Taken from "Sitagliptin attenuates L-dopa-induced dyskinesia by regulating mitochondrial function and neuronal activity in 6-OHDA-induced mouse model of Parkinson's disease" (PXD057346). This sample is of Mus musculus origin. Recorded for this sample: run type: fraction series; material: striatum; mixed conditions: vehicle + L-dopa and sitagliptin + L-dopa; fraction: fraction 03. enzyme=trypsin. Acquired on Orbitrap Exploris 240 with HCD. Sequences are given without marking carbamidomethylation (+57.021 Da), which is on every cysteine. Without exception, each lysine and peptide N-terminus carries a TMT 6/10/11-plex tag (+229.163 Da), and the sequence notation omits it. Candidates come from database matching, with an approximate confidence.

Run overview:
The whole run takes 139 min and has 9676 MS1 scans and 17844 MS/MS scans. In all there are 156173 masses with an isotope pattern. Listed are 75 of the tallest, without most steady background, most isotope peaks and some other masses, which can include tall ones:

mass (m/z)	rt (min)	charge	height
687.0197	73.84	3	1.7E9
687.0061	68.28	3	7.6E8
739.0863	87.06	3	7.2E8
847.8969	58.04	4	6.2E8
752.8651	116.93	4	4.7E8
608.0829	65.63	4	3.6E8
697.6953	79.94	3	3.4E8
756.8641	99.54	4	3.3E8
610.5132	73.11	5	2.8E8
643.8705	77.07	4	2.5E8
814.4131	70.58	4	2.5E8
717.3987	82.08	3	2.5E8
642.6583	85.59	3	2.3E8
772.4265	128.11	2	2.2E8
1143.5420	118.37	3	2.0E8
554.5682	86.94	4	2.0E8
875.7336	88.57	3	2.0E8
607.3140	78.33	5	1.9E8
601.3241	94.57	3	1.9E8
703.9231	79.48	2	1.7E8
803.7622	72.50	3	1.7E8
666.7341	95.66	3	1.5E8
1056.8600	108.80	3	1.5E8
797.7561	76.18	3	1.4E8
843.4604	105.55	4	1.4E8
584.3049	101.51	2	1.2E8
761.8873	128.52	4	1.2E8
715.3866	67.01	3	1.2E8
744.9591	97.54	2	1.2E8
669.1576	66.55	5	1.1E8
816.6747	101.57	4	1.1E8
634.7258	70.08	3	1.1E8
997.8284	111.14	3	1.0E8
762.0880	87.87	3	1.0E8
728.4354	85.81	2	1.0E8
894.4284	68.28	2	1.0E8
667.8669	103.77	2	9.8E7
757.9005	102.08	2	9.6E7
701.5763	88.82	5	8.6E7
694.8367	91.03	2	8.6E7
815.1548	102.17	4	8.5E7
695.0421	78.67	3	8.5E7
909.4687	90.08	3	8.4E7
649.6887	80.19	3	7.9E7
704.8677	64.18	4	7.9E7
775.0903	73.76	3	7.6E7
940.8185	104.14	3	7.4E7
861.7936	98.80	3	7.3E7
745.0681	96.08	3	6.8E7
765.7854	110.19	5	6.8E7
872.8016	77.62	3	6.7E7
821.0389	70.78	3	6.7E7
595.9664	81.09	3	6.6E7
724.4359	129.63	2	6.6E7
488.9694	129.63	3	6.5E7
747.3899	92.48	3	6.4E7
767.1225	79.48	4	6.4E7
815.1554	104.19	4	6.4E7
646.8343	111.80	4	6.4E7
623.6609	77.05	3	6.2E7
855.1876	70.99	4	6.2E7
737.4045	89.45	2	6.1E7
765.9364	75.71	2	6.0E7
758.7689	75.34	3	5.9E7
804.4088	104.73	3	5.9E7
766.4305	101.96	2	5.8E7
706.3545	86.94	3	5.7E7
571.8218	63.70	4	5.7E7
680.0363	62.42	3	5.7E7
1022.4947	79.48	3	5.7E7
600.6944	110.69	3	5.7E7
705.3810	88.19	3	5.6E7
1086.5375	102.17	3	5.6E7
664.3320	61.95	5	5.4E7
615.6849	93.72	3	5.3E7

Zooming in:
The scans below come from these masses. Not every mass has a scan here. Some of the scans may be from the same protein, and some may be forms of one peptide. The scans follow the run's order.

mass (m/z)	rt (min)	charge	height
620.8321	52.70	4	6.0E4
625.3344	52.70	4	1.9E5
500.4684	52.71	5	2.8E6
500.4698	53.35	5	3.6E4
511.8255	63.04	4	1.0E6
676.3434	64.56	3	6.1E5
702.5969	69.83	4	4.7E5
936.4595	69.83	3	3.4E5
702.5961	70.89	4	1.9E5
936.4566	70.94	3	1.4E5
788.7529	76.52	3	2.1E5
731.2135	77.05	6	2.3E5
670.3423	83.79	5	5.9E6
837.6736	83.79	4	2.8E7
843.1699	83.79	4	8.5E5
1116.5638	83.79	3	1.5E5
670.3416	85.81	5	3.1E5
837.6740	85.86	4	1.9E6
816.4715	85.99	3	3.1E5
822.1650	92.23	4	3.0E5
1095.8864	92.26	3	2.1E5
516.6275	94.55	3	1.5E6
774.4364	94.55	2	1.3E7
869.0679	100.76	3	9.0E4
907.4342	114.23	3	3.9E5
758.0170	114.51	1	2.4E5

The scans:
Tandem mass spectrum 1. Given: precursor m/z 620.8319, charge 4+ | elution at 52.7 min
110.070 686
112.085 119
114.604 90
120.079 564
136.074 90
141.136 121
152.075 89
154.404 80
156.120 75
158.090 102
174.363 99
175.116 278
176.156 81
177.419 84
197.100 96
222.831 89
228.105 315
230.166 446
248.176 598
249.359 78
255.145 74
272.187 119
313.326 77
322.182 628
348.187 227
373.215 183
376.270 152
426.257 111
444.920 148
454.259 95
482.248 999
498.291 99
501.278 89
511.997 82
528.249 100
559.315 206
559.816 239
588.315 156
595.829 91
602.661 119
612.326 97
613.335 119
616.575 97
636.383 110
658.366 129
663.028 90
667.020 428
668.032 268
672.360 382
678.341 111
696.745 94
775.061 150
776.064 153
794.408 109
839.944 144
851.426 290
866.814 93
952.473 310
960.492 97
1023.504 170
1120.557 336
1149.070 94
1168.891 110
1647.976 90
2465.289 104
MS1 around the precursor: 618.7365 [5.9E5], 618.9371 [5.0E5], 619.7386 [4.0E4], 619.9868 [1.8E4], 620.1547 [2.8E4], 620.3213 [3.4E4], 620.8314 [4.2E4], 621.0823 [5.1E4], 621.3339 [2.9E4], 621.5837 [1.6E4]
Peak assignments:
mz,ion
175.116,y1
322.182,y2
794.408,y6
851.426,y7
952.473,y8
1023.504,y9
1120.557,y10
667.020,y18+++
482.248,b2
348.187,b4++
454.259,b6++
158.090,y1-NH3
678.341,b4-NH3
559.315,b8-NH3++
672.360,b10-NH3++
616.575,precursor-NH3++++
110.070,Imm-H
112.085,Imm-R-NH3
120.079,Imm-F
230.166,whole tag
559.816,b8-NH3++ iso1
Best hit: HDGRLVARPEPATGFT[Dehydrated]LEFR - less likely; or HDGRLVARPEPATGFTLE[Dehydrated]FR - less likely
Source protein: Fascin (Fscn1, Q61553), if the peptide is right

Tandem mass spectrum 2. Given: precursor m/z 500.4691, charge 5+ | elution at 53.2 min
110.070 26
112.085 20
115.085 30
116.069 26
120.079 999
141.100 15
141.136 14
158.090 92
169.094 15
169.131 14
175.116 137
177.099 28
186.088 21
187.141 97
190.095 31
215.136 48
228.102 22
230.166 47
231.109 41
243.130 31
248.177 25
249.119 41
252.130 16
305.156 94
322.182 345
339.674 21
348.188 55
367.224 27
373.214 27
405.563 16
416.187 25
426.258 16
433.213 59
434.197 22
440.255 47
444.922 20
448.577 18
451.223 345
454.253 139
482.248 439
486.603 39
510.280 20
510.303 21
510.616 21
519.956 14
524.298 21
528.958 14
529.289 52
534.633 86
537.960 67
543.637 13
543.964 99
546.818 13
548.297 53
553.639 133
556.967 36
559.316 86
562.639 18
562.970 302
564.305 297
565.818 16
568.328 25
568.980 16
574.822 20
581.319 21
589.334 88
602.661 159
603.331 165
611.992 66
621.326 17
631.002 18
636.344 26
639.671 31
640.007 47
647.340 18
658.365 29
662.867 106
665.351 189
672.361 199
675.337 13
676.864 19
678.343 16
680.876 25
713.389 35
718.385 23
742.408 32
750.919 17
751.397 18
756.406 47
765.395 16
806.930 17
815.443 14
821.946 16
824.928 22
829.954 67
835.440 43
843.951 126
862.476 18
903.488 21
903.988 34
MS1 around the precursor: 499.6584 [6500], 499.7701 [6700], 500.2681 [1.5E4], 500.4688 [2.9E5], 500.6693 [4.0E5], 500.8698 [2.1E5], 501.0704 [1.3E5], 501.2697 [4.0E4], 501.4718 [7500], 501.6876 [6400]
Peak assignments:
mz,ion
175.116,y1
322.182,y2
451.223,y3
564.305,y4
665.351,y5
367.224,b1
482.248,b2
348.188,b4++
680.876,b10++
454.253,b10+++
486.603,b11+++
510.280,b12+++
815.443,b13++
543.964,b13+++
843.951,b14++
562.970,b14+++
611.992,b15+++
158.090,y1-NH3
305.156,y2-NH3
433.213,y3-H2O
434.197,y3-NH3
647.340,y5-H2O
678.343,b4-NH3
339.674,b4-NH3++
559.316,b8-NH3++
672.361,b10-NH3++
756.406,b12-NH3++
806.930,b13-NH3++
835.440,b14-NH3++
141.100,int. PA-CO
169.094,int. PA
187.141,int. TL-CO
215.136,int. TL
231.109,int. FT-H2O
243.130,int. LE
249.119,int. FT
110.070,Imm-H
112.085,Imm-R-NH3
120.079,Imm-F
230.166,whole tag
510.616,b12+++ iso1
Best hit: HDGRLVARPEPATGFTLEFR - almost certain
Source protein: Fascin (Fscn1, Q61553)

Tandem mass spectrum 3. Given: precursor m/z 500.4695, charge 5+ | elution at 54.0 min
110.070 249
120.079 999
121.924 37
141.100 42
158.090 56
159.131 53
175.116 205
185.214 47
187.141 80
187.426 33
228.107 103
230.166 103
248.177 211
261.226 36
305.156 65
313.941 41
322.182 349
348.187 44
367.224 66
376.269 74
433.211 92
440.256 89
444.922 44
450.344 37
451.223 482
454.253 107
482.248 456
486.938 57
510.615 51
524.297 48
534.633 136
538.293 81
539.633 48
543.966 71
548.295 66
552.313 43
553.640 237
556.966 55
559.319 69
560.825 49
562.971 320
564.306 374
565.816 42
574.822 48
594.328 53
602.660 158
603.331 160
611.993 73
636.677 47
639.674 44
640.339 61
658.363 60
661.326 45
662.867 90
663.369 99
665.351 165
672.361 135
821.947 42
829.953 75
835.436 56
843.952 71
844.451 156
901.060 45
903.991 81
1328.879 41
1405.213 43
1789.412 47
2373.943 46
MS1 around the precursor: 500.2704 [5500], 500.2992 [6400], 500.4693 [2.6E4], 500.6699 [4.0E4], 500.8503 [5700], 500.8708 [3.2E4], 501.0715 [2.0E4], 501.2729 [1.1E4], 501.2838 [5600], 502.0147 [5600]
Same precursor as scan 2. The peaks in common include scan 2's b14++, b14+++, b15+++, y1, y2, y3, y4 and y5.
Peak assignments:
mz,ion
175.116,y1
322.182,y2
451.223,y3
564.306,y4
665.351,y5
367.224,b1
482.248,b2
348.187,b4++
454.253,b10+++
543.966,b13+++
843.952,b14++
562.971,b14+++
611.993,b15+++
158.090,y1-NH3
305.156,y2-NH3
433.211,y3-H2O
559.319,b8-NH3++
672.361,b10-NH3++
835.436,b14-NH3++
110.070,Imm-H
120.079,Imm-F
230.166,whole tag
Best hit: HDGRLVARPEPATGFTLEFR - almost certain
Source protein: Fascin (Fscn1, Q61553)

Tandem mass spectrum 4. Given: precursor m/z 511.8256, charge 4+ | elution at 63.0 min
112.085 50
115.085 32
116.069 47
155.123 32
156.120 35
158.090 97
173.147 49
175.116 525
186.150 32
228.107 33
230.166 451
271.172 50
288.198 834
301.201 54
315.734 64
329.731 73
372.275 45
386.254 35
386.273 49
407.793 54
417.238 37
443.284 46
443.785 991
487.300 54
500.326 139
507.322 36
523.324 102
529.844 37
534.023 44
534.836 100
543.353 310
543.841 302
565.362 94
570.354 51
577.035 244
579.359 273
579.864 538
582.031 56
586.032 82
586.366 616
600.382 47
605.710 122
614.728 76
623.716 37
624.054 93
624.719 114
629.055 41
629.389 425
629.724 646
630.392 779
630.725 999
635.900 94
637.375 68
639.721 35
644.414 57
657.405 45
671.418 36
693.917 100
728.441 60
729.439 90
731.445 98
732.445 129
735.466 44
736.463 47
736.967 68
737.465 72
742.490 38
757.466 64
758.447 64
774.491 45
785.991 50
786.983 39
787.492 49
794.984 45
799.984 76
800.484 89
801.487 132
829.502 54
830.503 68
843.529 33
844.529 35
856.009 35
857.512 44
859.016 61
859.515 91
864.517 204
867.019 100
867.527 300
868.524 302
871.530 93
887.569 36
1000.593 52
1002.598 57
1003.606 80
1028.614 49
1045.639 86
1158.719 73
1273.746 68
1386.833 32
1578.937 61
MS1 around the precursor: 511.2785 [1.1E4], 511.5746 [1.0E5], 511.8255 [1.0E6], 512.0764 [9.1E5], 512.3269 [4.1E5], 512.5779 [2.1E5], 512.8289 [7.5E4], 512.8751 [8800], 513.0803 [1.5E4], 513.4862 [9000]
Peak assignments:
mz,ion
175.116,y1
288.198,y2
417.238,y3
774.491,y4
887.569,y5
1045.639,y7
523.324,y7++
1158.719,y8
579.864,y8++
1273.746,y9
637.375,y9++
1386.833,y10
693.917,y10++
582.031,y11+++
301.201,b1
329.731,b2++
386.273,b3++
443.785,b4++
500.326,b5++
543.841,b6++
579.359,b7++
635.900,b8++
543.353,b9+++
586.366,b10+++
158.090,y1-NH3
271.172,y2-NH3
757.466,y4-NH3
1028.614,y7-NH3
534.836,b6-H2O++
570.354,b7-H2O++
507.322,precursor-H2O++++
487.300,int. KE
600.382,int. IKE
671.418,int. AIKE
112.085,Imm-R-NH3
230.166,whole tag
Best hit: AKLDISAIKEIR - almost certain
Source protein: Inactive phospholipase C-like protein 1 (Plcl1, Q3USB7)

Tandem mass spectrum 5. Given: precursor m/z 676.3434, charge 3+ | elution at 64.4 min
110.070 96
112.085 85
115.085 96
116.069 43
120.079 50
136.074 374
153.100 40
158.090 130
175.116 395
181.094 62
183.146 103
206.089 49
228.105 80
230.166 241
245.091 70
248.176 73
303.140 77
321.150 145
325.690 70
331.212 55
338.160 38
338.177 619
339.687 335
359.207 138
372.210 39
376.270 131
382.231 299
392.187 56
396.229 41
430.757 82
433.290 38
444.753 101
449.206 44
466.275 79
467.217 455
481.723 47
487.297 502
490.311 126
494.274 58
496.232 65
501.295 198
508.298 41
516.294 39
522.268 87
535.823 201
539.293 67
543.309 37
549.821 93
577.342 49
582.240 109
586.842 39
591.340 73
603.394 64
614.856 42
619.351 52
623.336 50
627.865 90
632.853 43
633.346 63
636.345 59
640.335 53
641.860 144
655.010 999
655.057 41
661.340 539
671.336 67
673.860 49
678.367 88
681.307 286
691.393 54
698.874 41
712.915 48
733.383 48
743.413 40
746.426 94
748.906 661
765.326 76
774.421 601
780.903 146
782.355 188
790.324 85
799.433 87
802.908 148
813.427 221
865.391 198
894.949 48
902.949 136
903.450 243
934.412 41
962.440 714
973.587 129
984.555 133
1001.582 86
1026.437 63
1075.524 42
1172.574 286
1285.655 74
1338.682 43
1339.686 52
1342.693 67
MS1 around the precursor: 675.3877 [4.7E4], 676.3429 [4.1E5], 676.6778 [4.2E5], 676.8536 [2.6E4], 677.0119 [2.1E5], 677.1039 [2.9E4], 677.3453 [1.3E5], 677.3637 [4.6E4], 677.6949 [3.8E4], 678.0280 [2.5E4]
Peak assignments:
mz,ion
175.116,y1
338.177,y2
467.217,y3
582.240,y4
681.307,y5
782.355,y6
1026.437,y8
359.207,b1
522.268,b2
678.367,b3
339.687,b3++
396.229,b4++
444.753,b5++
1001.582,b6
501.295,b6++
549.821,b7++
623.336,b8++
673.860,b9++
780.903,b11++
158.090,y1-NH3
321.150,y2-NH3
449.206,y3-H2O
765.326,y6-NH3
865.391,y7-CH4SO
962.440,y8-CH4SO
1075.524,y9-CH4SO
1172.574,y10-CH4SO
1285.655,y11-CH4SO
661.340,b3-NH3
774.421,b4-NH3
984.555,b6-NH3
331.212,a1
494.274,a2
973.587,a6
655.010,precursor-CH4SO+++
112.085,Imm-R-NH3
136.074,Imm-Y
230.166,whole tag
Best hit: EYRIPLPM[Oxidation]TVDEYR - almost certain
Source protein: Membrane-associated phosphatidylinositol transfer protein 2 (Pitpnm2, Q6ZPQ6)

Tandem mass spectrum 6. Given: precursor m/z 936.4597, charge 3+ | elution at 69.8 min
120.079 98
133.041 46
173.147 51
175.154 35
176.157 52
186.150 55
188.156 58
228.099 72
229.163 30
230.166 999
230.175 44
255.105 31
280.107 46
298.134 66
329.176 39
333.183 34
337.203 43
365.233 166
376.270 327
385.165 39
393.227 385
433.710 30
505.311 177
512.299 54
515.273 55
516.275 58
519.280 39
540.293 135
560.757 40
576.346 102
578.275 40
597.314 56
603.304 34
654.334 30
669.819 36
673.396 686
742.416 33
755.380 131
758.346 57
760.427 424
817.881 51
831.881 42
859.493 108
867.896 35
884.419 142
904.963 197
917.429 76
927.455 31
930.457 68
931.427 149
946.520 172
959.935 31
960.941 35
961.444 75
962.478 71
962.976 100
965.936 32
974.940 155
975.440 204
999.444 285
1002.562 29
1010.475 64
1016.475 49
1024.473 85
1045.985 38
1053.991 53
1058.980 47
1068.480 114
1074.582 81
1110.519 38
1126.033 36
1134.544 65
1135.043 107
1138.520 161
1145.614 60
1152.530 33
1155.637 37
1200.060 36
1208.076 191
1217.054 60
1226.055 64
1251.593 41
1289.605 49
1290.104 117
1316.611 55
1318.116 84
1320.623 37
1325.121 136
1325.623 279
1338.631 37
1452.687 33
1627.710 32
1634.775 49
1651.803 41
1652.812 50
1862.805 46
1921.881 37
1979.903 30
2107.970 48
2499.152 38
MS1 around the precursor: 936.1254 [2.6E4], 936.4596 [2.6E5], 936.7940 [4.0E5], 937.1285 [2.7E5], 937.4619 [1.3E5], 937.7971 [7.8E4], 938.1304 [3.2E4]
Peak assignments:
mz,ion
376.270,y1
505.311,y2
576.346,y3
673.396,y4
337.203,y4++
760.427,y5
859.493,y6
946.520,y7
1074.582,y8
1145.614,y9
1652.812,y13
904.963,y14++
962.478,y15++
1134.544,y19++
1208.076,y20++
393.227,b1
540.293,b2
597.314,b3
654.334,b4
755.380,b5
884.419,b6
999.444,b7
578.275,b8++
758.346,b11++
831.881,b12++
931.427,b14++
974.940,b15++
1024.473,b16++
742.416,y5-H2O
1126.033,y19-NH3++
1138.520,b8-NH3
1251.593,b9-NH3
1338.631,b10-NH3
669.819,b10-NH3++
965.936,b15-H2O++
1058.980,b17-H2O++
365.233,a1
512.299,a2
930.457,precursor-H2O+++
298.134,int. PAE
385.165,int. SPAE
120.079,Imm-F
133.041,Imm-C(cam)
230.166,whole tag
962.976,y15++ iso1
975.440,b15++ iso1
1135.043,y19++ iso1
Best hit: YFGGTEDRLSCFAQSVSPAEK - almost certain
Source protein: Fascin (Fscn1, Q61553)

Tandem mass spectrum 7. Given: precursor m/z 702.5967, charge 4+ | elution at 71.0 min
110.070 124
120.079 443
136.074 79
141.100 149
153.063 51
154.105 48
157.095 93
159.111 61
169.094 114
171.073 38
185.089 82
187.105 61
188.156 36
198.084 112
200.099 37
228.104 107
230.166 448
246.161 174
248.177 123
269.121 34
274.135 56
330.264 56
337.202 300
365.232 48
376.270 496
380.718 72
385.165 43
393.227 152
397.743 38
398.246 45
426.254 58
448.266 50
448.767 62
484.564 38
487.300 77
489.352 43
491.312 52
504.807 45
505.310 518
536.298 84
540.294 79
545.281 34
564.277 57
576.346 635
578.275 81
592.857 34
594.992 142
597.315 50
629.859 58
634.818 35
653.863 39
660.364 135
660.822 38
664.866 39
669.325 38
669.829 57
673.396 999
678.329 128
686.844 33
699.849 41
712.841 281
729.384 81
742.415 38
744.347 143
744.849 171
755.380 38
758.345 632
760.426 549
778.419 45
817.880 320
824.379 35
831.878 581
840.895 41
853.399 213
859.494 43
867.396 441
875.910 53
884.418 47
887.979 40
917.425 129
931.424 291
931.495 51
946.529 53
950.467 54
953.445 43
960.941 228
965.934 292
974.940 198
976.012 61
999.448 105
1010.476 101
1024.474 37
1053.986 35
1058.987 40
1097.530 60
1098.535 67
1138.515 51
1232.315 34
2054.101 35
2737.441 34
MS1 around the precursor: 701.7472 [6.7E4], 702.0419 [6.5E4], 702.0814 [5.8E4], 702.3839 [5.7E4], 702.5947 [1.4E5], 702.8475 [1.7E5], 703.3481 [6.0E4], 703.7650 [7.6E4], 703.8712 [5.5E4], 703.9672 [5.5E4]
The same neutral mass as scan 6, at another charge. Shared peaks include scan 6's y1, y2, y3, y4, y4++, y5, y6 and y7.
Peak assignments:
mz,ion
376.270,y1
505.310,y2
576.346,y3
673.396,y4
337.202,y4++
760.426,y5
380.718,y5++
859.494,y6
946.529,y7
393.227,b1
540.294,b2
597.315,b3
755.380,b5
884.418,b6
999.448,b7
578.275,b8++
634.818,b9++
678.329,b10++
758.345,b11++
831.878,b12++
867.396,b13++
931.424,b14++
974.940,b15++
1024.474,b16++
487.300,y2-H2O
742.415,y5-H2O
1138.515,b8-NH3
669.325,b10-H2O++
965.934,b15-H2O++
1058.987,b17-H2O++
365.232,a1
141.100,int. PA-CO
157.095,int. SP-CO
159.111,int. SV-CO
169.094,int. PA
185.089,int. SP
187.105,int. SV
200.099,int. AQ
274.135,int. SVS
385.165,int. SPAE
120.079,Imm-F
136.074,Imm-Y
230.166,whole tag
669.829,b10-H2O++ iso1
Best hit: YFGGTEDRLSCFAQSVSPAEK - almost certain
Source protein: Fascin (Fscn1, Q61553)

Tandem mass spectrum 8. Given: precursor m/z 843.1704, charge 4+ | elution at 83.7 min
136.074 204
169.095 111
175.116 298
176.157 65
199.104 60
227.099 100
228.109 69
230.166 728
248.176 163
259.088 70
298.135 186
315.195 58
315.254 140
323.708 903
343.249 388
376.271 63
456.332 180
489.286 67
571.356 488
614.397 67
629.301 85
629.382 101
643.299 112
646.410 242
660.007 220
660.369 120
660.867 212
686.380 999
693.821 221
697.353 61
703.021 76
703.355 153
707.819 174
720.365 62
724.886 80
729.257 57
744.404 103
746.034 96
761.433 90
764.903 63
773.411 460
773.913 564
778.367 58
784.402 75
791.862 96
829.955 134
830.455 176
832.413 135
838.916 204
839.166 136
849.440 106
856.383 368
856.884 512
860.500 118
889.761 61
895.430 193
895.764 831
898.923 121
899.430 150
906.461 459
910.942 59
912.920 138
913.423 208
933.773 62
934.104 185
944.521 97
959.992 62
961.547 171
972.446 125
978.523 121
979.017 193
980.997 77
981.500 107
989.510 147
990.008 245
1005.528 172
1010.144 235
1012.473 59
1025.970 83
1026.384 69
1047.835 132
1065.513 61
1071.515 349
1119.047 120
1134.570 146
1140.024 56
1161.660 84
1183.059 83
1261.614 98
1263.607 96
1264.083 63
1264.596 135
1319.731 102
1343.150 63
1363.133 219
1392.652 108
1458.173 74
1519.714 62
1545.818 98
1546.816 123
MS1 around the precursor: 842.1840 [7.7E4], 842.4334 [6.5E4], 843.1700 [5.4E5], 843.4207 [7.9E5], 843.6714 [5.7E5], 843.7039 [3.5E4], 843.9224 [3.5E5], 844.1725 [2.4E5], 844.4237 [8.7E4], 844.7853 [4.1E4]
Peak assignments: no assignments
Best hit: unidentified

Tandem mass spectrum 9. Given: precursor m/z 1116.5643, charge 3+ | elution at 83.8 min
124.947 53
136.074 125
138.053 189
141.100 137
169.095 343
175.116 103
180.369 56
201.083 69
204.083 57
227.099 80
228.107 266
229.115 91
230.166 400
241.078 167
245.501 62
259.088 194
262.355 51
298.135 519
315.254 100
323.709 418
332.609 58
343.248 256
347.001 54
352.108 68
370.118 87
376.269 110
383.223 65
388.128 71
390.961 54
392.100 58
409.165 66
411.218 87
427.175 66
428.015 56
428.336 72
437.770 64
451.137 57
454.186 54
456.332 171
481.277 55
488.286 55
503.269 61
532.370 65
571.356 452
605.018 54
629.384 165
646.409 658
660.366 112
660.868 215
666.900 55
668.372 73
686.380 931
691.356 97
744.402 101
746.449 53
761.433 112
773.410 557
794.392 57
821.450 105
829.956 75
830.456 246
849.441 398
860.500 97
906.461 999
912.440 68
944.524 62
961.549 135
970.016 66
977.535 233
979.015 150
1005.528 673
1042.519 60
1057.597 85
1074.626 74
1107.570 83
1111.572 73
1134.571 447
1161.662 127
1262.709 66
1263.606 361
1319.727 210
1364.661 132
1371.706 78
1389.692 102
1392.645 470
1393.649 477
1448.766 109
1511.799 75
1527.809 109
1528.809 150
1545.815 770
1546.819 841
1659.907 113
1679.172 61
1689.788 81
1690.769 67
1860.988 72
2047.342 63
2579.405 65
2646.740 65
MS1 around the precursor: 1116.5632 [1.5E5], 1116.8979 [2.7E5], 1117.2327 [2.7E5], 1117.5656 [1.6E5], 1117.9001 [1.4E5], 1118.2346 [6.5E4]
Peak assignments:
mz,ion
175.116,y1
532.370,y2
646.409,y3
323.709,y3++
761.433,y4
860.500,y5
961.549,y6
481.277,y6++
1074.626,y7
1161.662,y8
1262.709,y9
1319.727,y10
660.366,y10++
1448.766,y11
1545.815,y12
773.410,y12++
829.956,y13++
343.248,b1
456.332,b2
571.356,b3
686.380,b4
849.441,b5
906.461,b6
1005.528,b7
1134.571,b8
1263.606,b9
1392.645,b10
1689.788,b13
629.384,y3-NH3
744.402,y4-NH3
944.524,y6-NH3
1057.597,y7-NH3
1527.809,y12-H2O
668.372,b4-H2O
315.254,a1
428.336,a2
821.450,a5
977.535,a7
1364.661,a10
141.100,int. PA-CO
169.095,int. PA
201.083,int. AE
227.099,int. EP
229.115,int. ID
241.078,int. EE-H2O
259.088,int. EE
298.135,int. EPA
370.118,int. EEE-H2O
388.128,int. EEE
411.218,int. PAEL
427.175,int. EEPA
451.137,int. DDYG
136.074,Imm-Y
230.166,whole tag
1393.649,b10 iso1
1528.809,y12-H2O iso1
1546.819,y12 iso1
Best hit: LIDDYGVEEEPAELPEGTSLTVDNKR - almost certain
Source protein: Transcriptional activator protein Pur-alpha (Pura, P42669)

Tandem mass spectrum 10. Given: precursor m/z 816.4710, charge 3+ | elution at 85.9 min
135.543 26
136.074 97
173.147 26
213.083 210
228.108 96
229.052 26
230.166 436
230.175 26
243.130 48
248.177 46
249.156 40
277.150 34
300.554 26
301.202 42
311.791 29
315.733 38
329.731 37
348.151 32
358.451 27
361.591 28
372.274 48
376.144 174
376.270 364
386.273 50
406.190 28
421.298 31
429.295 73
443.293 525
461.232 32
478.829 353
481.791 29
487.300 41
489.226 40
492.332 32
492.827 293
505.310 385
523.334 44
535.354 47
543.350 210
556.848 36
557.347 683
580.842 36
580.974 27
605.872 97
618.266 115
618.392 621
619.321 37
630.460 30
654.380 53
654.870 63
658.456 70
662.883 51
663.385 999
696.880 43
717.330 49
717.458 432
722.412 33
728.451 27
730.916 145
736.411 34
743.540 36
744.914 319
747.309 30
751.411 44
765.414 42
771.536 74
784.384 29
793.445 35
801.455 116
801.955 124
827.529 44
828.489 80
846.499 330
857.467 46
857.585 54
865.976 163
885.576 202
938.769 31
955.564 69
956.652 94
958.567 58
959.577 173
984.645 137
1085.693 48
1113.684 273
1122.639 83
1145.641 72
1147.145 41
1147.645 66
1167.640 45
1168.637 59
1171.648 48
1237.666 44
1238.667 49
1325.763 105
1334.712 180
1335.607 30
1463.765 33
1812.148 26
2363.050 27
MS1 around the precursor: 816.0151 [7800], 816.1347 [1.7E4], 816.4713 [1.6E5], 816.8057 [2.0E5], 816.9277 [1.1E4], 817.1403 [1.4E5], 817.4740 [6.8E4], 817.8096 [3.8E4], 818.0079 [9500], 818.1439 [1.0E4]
Peak assignments:
mz,ion
376.270,y1
505.310,y2
618.392,y3
717.458,y4
846.499,y5
959.577,y6
1122.639,y7
1237.666,y8
1334.712,y9
1463.765,y10
301.202,b1
658.456,b2
329.731,b2++
771.536,b3
386.273,b3++
885.576,b4
443.293,b4++
984.645,b5
492.827,b5++
1113.684,b6
557.347,b6++
605.872,b7++
1325.763,b8
663.385,b8++
744.914,b9++
801.455,b10++
865.976,b11++
487.300,y2-H2O
828.489,y5-H2O
654.380,b8-H2O++
654.870,b8-NH3++
857.467,b11-NH3++
630.460,a2
743.540,a3
857.585,a4
956.652,a5
1085.693,a6
213.083,int. PD
243.130,int. LE
249.156,int. YL-CO
277.150,int. YL
376.144,int. PDY
406.190,int. YLE
489.226,int. PDYL
618.266,int. PDYLE
717.330,int. PDYLEV
136.074,Imm-Y
230.166,whole tag
801.955,b10++ iso1
1238.667,y8 iso1
Best hit: AKLNVEPDYLEVLEK - almost certain
Source protein: SLIT and NTRK-like protein 5 (Slitrk5, Q810B7)

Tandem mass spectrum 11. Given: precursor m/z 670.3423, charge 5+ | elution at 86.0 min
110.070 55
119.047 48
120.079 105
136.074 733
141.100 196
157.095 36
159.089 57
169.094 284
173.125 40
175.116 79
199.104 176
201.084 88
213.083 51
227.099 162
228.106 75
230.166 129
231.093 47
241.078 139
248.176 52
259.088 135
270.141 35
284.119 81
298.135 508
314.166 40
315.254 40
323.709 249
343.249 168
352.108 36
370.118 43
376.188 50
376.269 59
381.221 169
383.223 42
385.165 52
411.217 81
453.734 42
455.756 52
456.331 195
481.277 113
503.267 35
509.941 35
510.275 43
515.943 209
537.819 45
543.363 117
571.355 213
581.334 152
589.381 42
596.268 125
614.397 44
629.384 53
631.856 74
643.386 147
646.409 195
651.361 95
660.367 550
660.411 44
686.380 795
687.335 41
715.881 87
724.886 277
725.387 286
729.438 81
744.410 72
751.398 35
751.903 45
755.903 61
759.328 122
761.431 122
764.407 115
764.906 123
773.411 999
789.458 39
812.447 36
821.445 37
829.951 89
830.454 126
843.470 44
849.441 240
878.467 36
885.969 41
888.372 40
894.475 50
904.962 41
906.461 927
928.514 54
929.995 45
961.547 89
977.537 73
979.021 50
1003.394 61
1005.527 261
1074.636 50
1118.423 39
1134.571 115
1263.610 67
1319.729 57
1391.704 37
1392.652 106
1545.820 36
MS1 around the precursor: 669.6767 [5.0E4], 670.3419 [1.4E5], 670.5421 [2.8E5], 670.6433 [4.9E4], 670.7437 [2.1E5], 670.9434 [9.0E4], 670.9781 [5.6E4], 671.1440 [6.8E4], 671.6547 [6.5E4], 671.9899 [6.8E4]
Same neutral mass as scan 9, at another charge, but 2 min later. Shared peaks include scan 9's y6, y6++, y7, y10, y10++, y12, y12++ and y13++.
Peak assignments:
mz,ion
175.116,y1
646.409,y3
323.709,y3++
761.431,y4
381.221,y4++
961.547,y6
481.277,y6++
1074.636,y7
537.819,y7++
581.334,y8++
631.856,y9++
1319.729,y10
660.367,y10++
724.886,y11++
1545.820,y12
773.411,y12++
515.943,y12+++
829.951,y13++
894.475,y14++
929.995,y15++
343.249,b1
456.331,b2
571.355,b3
686.380,b4
849.441,b5
906.461,b6
1005.527,b7
1134.571,b8
1263.610,b9
1392.652,b10
629.384,y3-NH3
744.410,y4-NH3
843.470,y5-NH3
651.361,y10-H2O++
715.881,y11-H2O++
764.407,y12-H2O++
764.906,y12-NH3++
821.445,y13-NH3++
885.969,y14-NH3++
315.254,a1
543.363,a3
878.467,a6
977.537,a7
141.100,int. PA-CO
157.095,int. GV
169.094,int. PA
199.104,int. EP-CO
201.084,int. AE
227.099,int. EP
231.093,int. EE-CO
241.078,int. EE-H2O
259.088,int. EE
284.119,int. PEG
298.135,int. EPA
314.166,int. AEL
385.165,int. PEGT
411.217,int. PAEL
136.074,Imm-Y
230.166,whole tag
725.387,y11++ iso1
830.454,y13++ iso1
Best hit: LIDDYGVEEEPAELPEGTSLTVDNKR - almost certain
Source protein: Transcriptional activator protein Pur-alpha (Pura, P42669)

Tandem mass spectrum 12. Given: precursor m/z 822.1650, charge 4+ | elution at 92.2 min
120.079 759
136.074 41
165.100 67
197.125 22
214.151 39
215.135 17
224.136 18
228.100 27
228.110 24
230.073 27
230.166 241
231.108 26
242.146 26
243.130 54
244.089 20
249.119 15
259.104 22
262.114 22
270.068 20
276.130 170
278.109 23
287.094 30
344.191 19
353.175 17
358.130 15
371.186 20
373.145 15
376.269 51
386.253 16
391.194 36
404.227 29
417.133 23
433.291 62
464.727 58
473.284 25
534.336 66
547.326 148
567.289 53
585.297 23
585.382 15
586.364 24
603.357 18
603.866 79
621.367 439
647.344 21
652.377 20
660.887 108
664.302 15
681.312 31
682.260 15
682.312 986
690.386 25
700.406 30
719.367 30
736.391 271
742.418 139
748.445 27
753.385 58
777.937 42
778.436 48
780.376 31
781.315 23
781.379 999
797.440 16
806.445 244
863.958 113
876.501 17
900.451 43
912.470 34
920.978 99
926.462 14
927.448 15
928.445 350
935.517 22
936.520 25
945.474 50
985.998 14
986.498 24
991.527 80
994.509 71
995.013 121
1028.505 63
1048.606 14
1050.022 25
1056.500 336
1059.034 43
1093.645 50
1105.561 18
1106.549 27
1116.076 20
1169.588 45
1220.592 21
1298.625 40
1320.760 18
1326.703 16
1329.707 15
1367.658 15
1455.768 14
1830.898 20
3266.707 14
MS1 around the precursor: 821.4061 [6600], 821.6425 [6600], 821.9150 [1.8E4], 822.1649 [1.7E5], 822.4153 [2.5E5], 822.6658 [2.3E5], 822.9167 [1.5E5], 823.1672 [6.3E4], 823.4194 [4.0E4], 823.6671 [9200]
Peak assignments:
mz,ion
376.269,y1
433.291,y2
534.336,y3
621.367,y4
736.391,y5
1093.645,y6
547.326,y6++
603.866,y7++
1320.760,y8
660.887,y8++
742.418,y9++
777.937,y10++
806.445,y11++
863.958,y12++
920.978,y13++
994.509,y14++
1059.034,y15++
404.227,b2
567.289,b3
682.312,b4
781.379,b5
928.445,b6
1056.500,b7
1169.588,b8
1298.625,b9
603.357,y4-H2O
719.367,y5-NH3
652.377,y8-NH3++
797.440,y11-H2O++
912.470,y13-NH3++
985.998,y14-NH3++
1050.022,y15-H2O++
664.302,b4-H2O
1367.658,b20-H2O++
753.385,a5
900.451,a6
1028.505,a7
214.151,int. QL-CO
215.135,int. LE-CO
230.073,int. ND
242.146,int. QL
243.130,int. LE
244.089,int. DGA
262.114,int. FN
276.130,int. FQ
278.109,int. YN
287.094,int. NDG
353.175,int. QLE-H2O
358.130,int. NDGA
371.186,int. QLE
391.194,int. YNI
473.284,int. KD
585.382,int. NIK
586.364,int. IKD
700.406,int. NIKD
748.445,int. YNIK
120.079,Imm-F
136.074,Imm-Y
230.166,whole tag
778.436,y10++ iso1
986.498,y14-NH3++ iso1
995.013,y14++ iso1
Best hit: SSYDVFQLEFNDGAYNIKDSTGK - almost certain
Source protein: Fascin (Fscn1, Q61553)

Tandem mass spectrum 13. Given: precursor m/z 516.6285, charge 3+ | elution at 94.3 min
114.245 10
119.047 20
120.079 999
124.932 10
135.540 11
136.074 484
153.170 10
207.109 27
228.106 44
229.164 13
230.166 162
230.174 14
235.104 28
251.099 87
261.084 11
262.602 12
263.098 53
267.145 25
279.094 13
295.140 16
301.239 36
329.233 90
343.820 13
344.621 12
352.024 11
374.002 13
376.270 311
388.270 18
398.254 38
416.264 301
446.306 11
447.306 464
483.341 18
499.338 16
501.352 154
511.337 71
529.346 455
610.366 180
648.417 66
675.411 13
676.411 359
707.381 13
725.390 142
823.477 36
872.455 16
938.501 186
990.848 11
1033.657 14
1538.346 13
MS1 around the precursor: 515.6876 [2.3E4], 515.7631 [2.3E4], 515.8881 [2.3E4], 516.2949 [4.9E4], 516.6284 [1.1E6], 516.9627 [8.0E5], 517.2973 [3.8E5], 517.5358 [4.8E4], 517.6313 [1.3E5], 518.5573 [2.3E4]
Peak assignments:
mz,ion
376.270,y1
447.306,y2
610.366,y3
725.390,y4
872.455,y5
329.233,b1
416.264,b2
529.346,b3
676.411,b4
823.477,b5
938.501,b6
707.381,y4-H2O
398.254,b2-H2O
511.337,b3-H2O
301.239,a1
388.270,a2
501.352,a3
648.417,a4
207.109,int. YA-CO
235.104,int. YA
251.099,int. DY-CO
263.098,int. FD
267.145,int. FF-CO
279.094,int. DY
295.140,int. FF
120.079,Imm-F
136.074,Imm-Y
230.166,whole tag
Best hit: VSIFFDYAK - almost certain
Source protein: V-type proton ATPase subunit H (Atp6v1h, Q8BVE3)

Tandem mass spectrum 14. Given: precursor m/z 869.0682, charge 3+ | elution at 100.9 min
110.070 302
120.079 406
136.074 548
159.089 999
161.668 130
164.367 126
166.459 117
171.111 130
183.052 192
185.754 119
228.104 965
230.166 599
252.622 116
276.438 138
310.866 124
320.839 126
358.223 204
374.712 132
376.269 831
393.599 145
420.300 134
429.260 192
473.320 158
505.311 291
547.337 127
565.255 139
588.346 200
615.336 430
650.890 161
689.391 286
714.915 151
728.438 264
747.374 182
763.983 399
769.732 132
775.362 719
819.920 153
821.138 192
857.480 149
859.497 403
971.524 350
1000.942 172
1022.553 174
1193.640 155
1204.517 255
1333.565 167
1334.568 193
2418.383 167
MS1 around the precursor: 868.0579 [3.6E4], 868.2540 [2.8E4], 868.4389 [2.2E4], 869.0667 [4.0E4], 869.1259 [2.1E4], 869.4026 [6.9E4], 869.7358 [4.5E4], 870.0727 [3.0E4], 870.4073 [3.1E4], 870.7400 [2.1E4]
Peak assignments:
mz,ion
376.269,y1
505.311,y2
358.223,b1
429.260,b2
615.336,b3
775.362,b4
1204.517,b7
1333.565,b8
588.346,y3-CH4SO
689.391,y4-CH4SO
859.497,y6-CH4SO
1022.553,y7-CH4SO
747.374,a4
136.074,Imm-Y
159.089,Imm-W
230.166,whole tag
1334.568,b8 iso1
Best hit: QAWCWQDEWYGLTM[Oxidation]EK - almost certain
Source protein: Membrane-associated phosphatidylinositol transfer protein 2 (Pitpnm2, Q6ZPQ6)

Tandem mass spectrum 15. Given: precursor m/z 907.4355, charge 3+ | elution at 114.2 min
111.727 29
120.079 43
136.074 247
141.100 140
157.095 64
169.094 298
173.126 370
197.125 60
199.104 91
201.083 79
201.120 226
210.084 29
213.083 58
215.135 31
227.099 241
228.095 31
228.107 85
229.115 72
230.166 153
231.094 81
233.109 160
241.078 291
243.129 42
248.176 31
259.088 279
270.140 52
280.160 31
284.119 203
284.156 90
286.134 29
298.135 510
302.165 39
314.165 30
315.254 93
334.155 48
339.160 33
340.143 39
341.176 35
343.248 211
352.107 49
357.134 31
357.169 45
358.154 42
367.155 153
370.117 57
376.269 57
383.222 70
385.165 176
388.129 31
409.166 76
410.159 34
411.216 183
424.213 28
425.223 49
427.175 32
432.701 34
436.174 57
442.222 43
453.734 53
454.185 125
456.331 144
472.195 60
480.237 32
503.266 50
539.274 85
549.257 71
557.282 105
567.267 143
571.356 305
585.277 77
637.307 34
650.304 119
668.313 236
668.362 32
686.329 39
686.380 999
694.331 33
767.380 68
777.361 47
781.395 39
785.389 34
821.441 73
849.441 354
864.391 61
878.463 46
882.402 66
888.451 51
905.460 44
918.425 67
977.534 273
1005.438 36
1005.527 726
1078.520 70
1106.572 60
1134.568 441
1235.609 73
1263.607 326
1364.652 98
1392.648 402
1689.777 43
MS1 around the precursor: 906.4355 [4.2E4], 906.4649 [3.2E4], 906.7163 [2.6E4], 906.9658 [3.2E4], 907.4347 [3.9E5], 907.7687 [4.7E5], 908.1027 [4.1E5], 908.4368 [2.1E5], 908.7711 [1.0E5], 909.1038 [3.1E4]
Against scan 9, the neutral mass is about 627.39 Da lighter. Recurring here: scan 9's b3, b4, b5, b7, b8, b9, b10 and b13. Moved by the same mass: scan 9's y5 to 233.109 (y2 here), y6 to 334.155 (y3 here), y12 to 918.425 (y9 here).
Peak assignments:
mz,ion
233.109,y2
334.155,y3
918.425,y9
343.248,b1
456.331,b2
571.356,b3
686.380,b4
849.441,b5
1005.527,b7
1134.568,b8
1263.607,b9
1392.648,b10
1689.777,b13
888.451,b6-H2O
315.254,a1
821.441,a5
977.534,a7
1106.572,a8
1235.609,a9
1364.652,a10
284.119,int. PEG
284.156,int. TSL-H2O
286.134,int. GVE
298.135,int. EPA
302.165,int. TSL
314.165,int. AEL
340.143,int. VEE-H2O
358.154,int. VEE
370.117,int. EEE-H2O
385.165,int. PEGT
388.129,int. EEE
411.216,int. PAEL
427.175,int. EEPA
472.195,int. PEGTS
585.277,int. PEGTSL
637.307,int. PAELPE
136.074,Imm-Y
230.166,whole tag
Best hit: LIDDYGVEEEPAELPEGTSLTVD - almost certain
Source protein: Transcriptional activator protein Pur-alpha (Pura, P42669)

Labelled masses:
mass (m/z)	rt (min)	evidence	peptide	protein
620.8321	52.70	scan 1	HDGRLVARPEPATGFT[Dehydrated]LEFR (only a guess)	Fscn1, if the peptide is right
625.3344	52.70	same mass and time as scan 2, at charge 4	HDGRLVARPEPATGFTLEFR	Fscn1
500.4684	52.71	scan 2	HDGRLVARPEPATGFTLEFR	Fscn1
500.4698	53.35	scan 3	HDGRLVARPEPATGFTLEFR	Fscn1
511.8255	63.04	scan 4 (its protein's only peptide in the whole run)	AKLDISAIKEIR	Plcl1 (rests on one peptide)
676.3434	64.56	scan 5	EYRIPLPM[Oxidation]TVDEYR	Pitpnm2
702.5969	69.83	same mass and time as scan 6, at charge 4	YFGGTEDRLSCFAQSVSPAEK	Fscn1
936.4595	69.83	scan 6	YFGGTEDRLSCFAQSVSPAEK	Fscn1
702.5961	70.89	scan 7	YFGGTEDRLSCFAQSVSPAEK	Fscn1
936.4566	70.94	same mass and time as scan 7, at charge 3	YFGGTEDRLSCFAQSVSPAEK	Fscn1
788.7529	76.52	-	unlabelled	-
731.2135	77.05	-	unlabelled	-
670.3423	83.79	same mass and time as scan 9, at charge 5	LIDDYGVEEEPAELPEGTSLTVDNKR	Pura
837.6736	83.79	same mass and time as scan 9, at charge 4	LIDDYGVEEEPAELPEGTSLTVDNKR	Pura
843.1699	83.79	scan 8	unlabelled	-
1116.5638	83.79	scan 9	LIDDYGVEEEPAELPEGTSLTVDNKR	Pura
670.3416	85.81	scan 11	LIDDYGVEEEPAELPEGTSLTVDNKR	Pura
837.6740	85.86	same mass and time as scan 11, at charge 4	LIDDYGVEEEPAELPEGTSLTVDNKR	Pura
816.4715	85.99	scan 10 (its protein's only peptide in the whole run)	AKLNVEPDYLEVLEK	Slitrk5 (rests on one peptide)
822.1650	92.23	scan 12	SSYDVFQLEFNDGAYNIKDSTGK	Fscn1
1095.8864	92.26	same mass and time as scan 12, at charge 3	SSYDVFQLEFNDGAYNIKDSTGK	Fscn1
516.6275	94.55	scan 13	VSIFFDYAK	Atp6v1h
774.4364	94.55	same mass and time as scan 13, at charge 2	VSIFFDYAK	Atp6v1h
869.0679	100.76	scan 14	QAWCWQDEWYGLTM[Oxidation]EK	Pitpnm2
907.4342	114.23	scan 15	LIDDYGVEEEPAELPEGTSLTVD	Pura
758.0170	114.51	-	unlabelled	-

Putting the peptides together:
- Scans 2, 3, 6, 7 and 12: 3 peptides of Fascin (Fscn1, Q61553). These scans cover residues 111-131, 198-217 and 409-431 of its 493 residues. Scan 1 may belong here too.
- Scans 5 and 14: 2 peptides of Membrane-associated phosphatidylinositol transfer protein 2 (Pitpnm2, Q6ZPQ6). These scans cover residues 5-18 and 226-241 of its 1335 residues.
- Scans 9, 11 and 15: 2 peptides of Transcriptional activator protein Pur-alpha (Pura, P42669). These scans cover residues 204-229 of its 321 residues.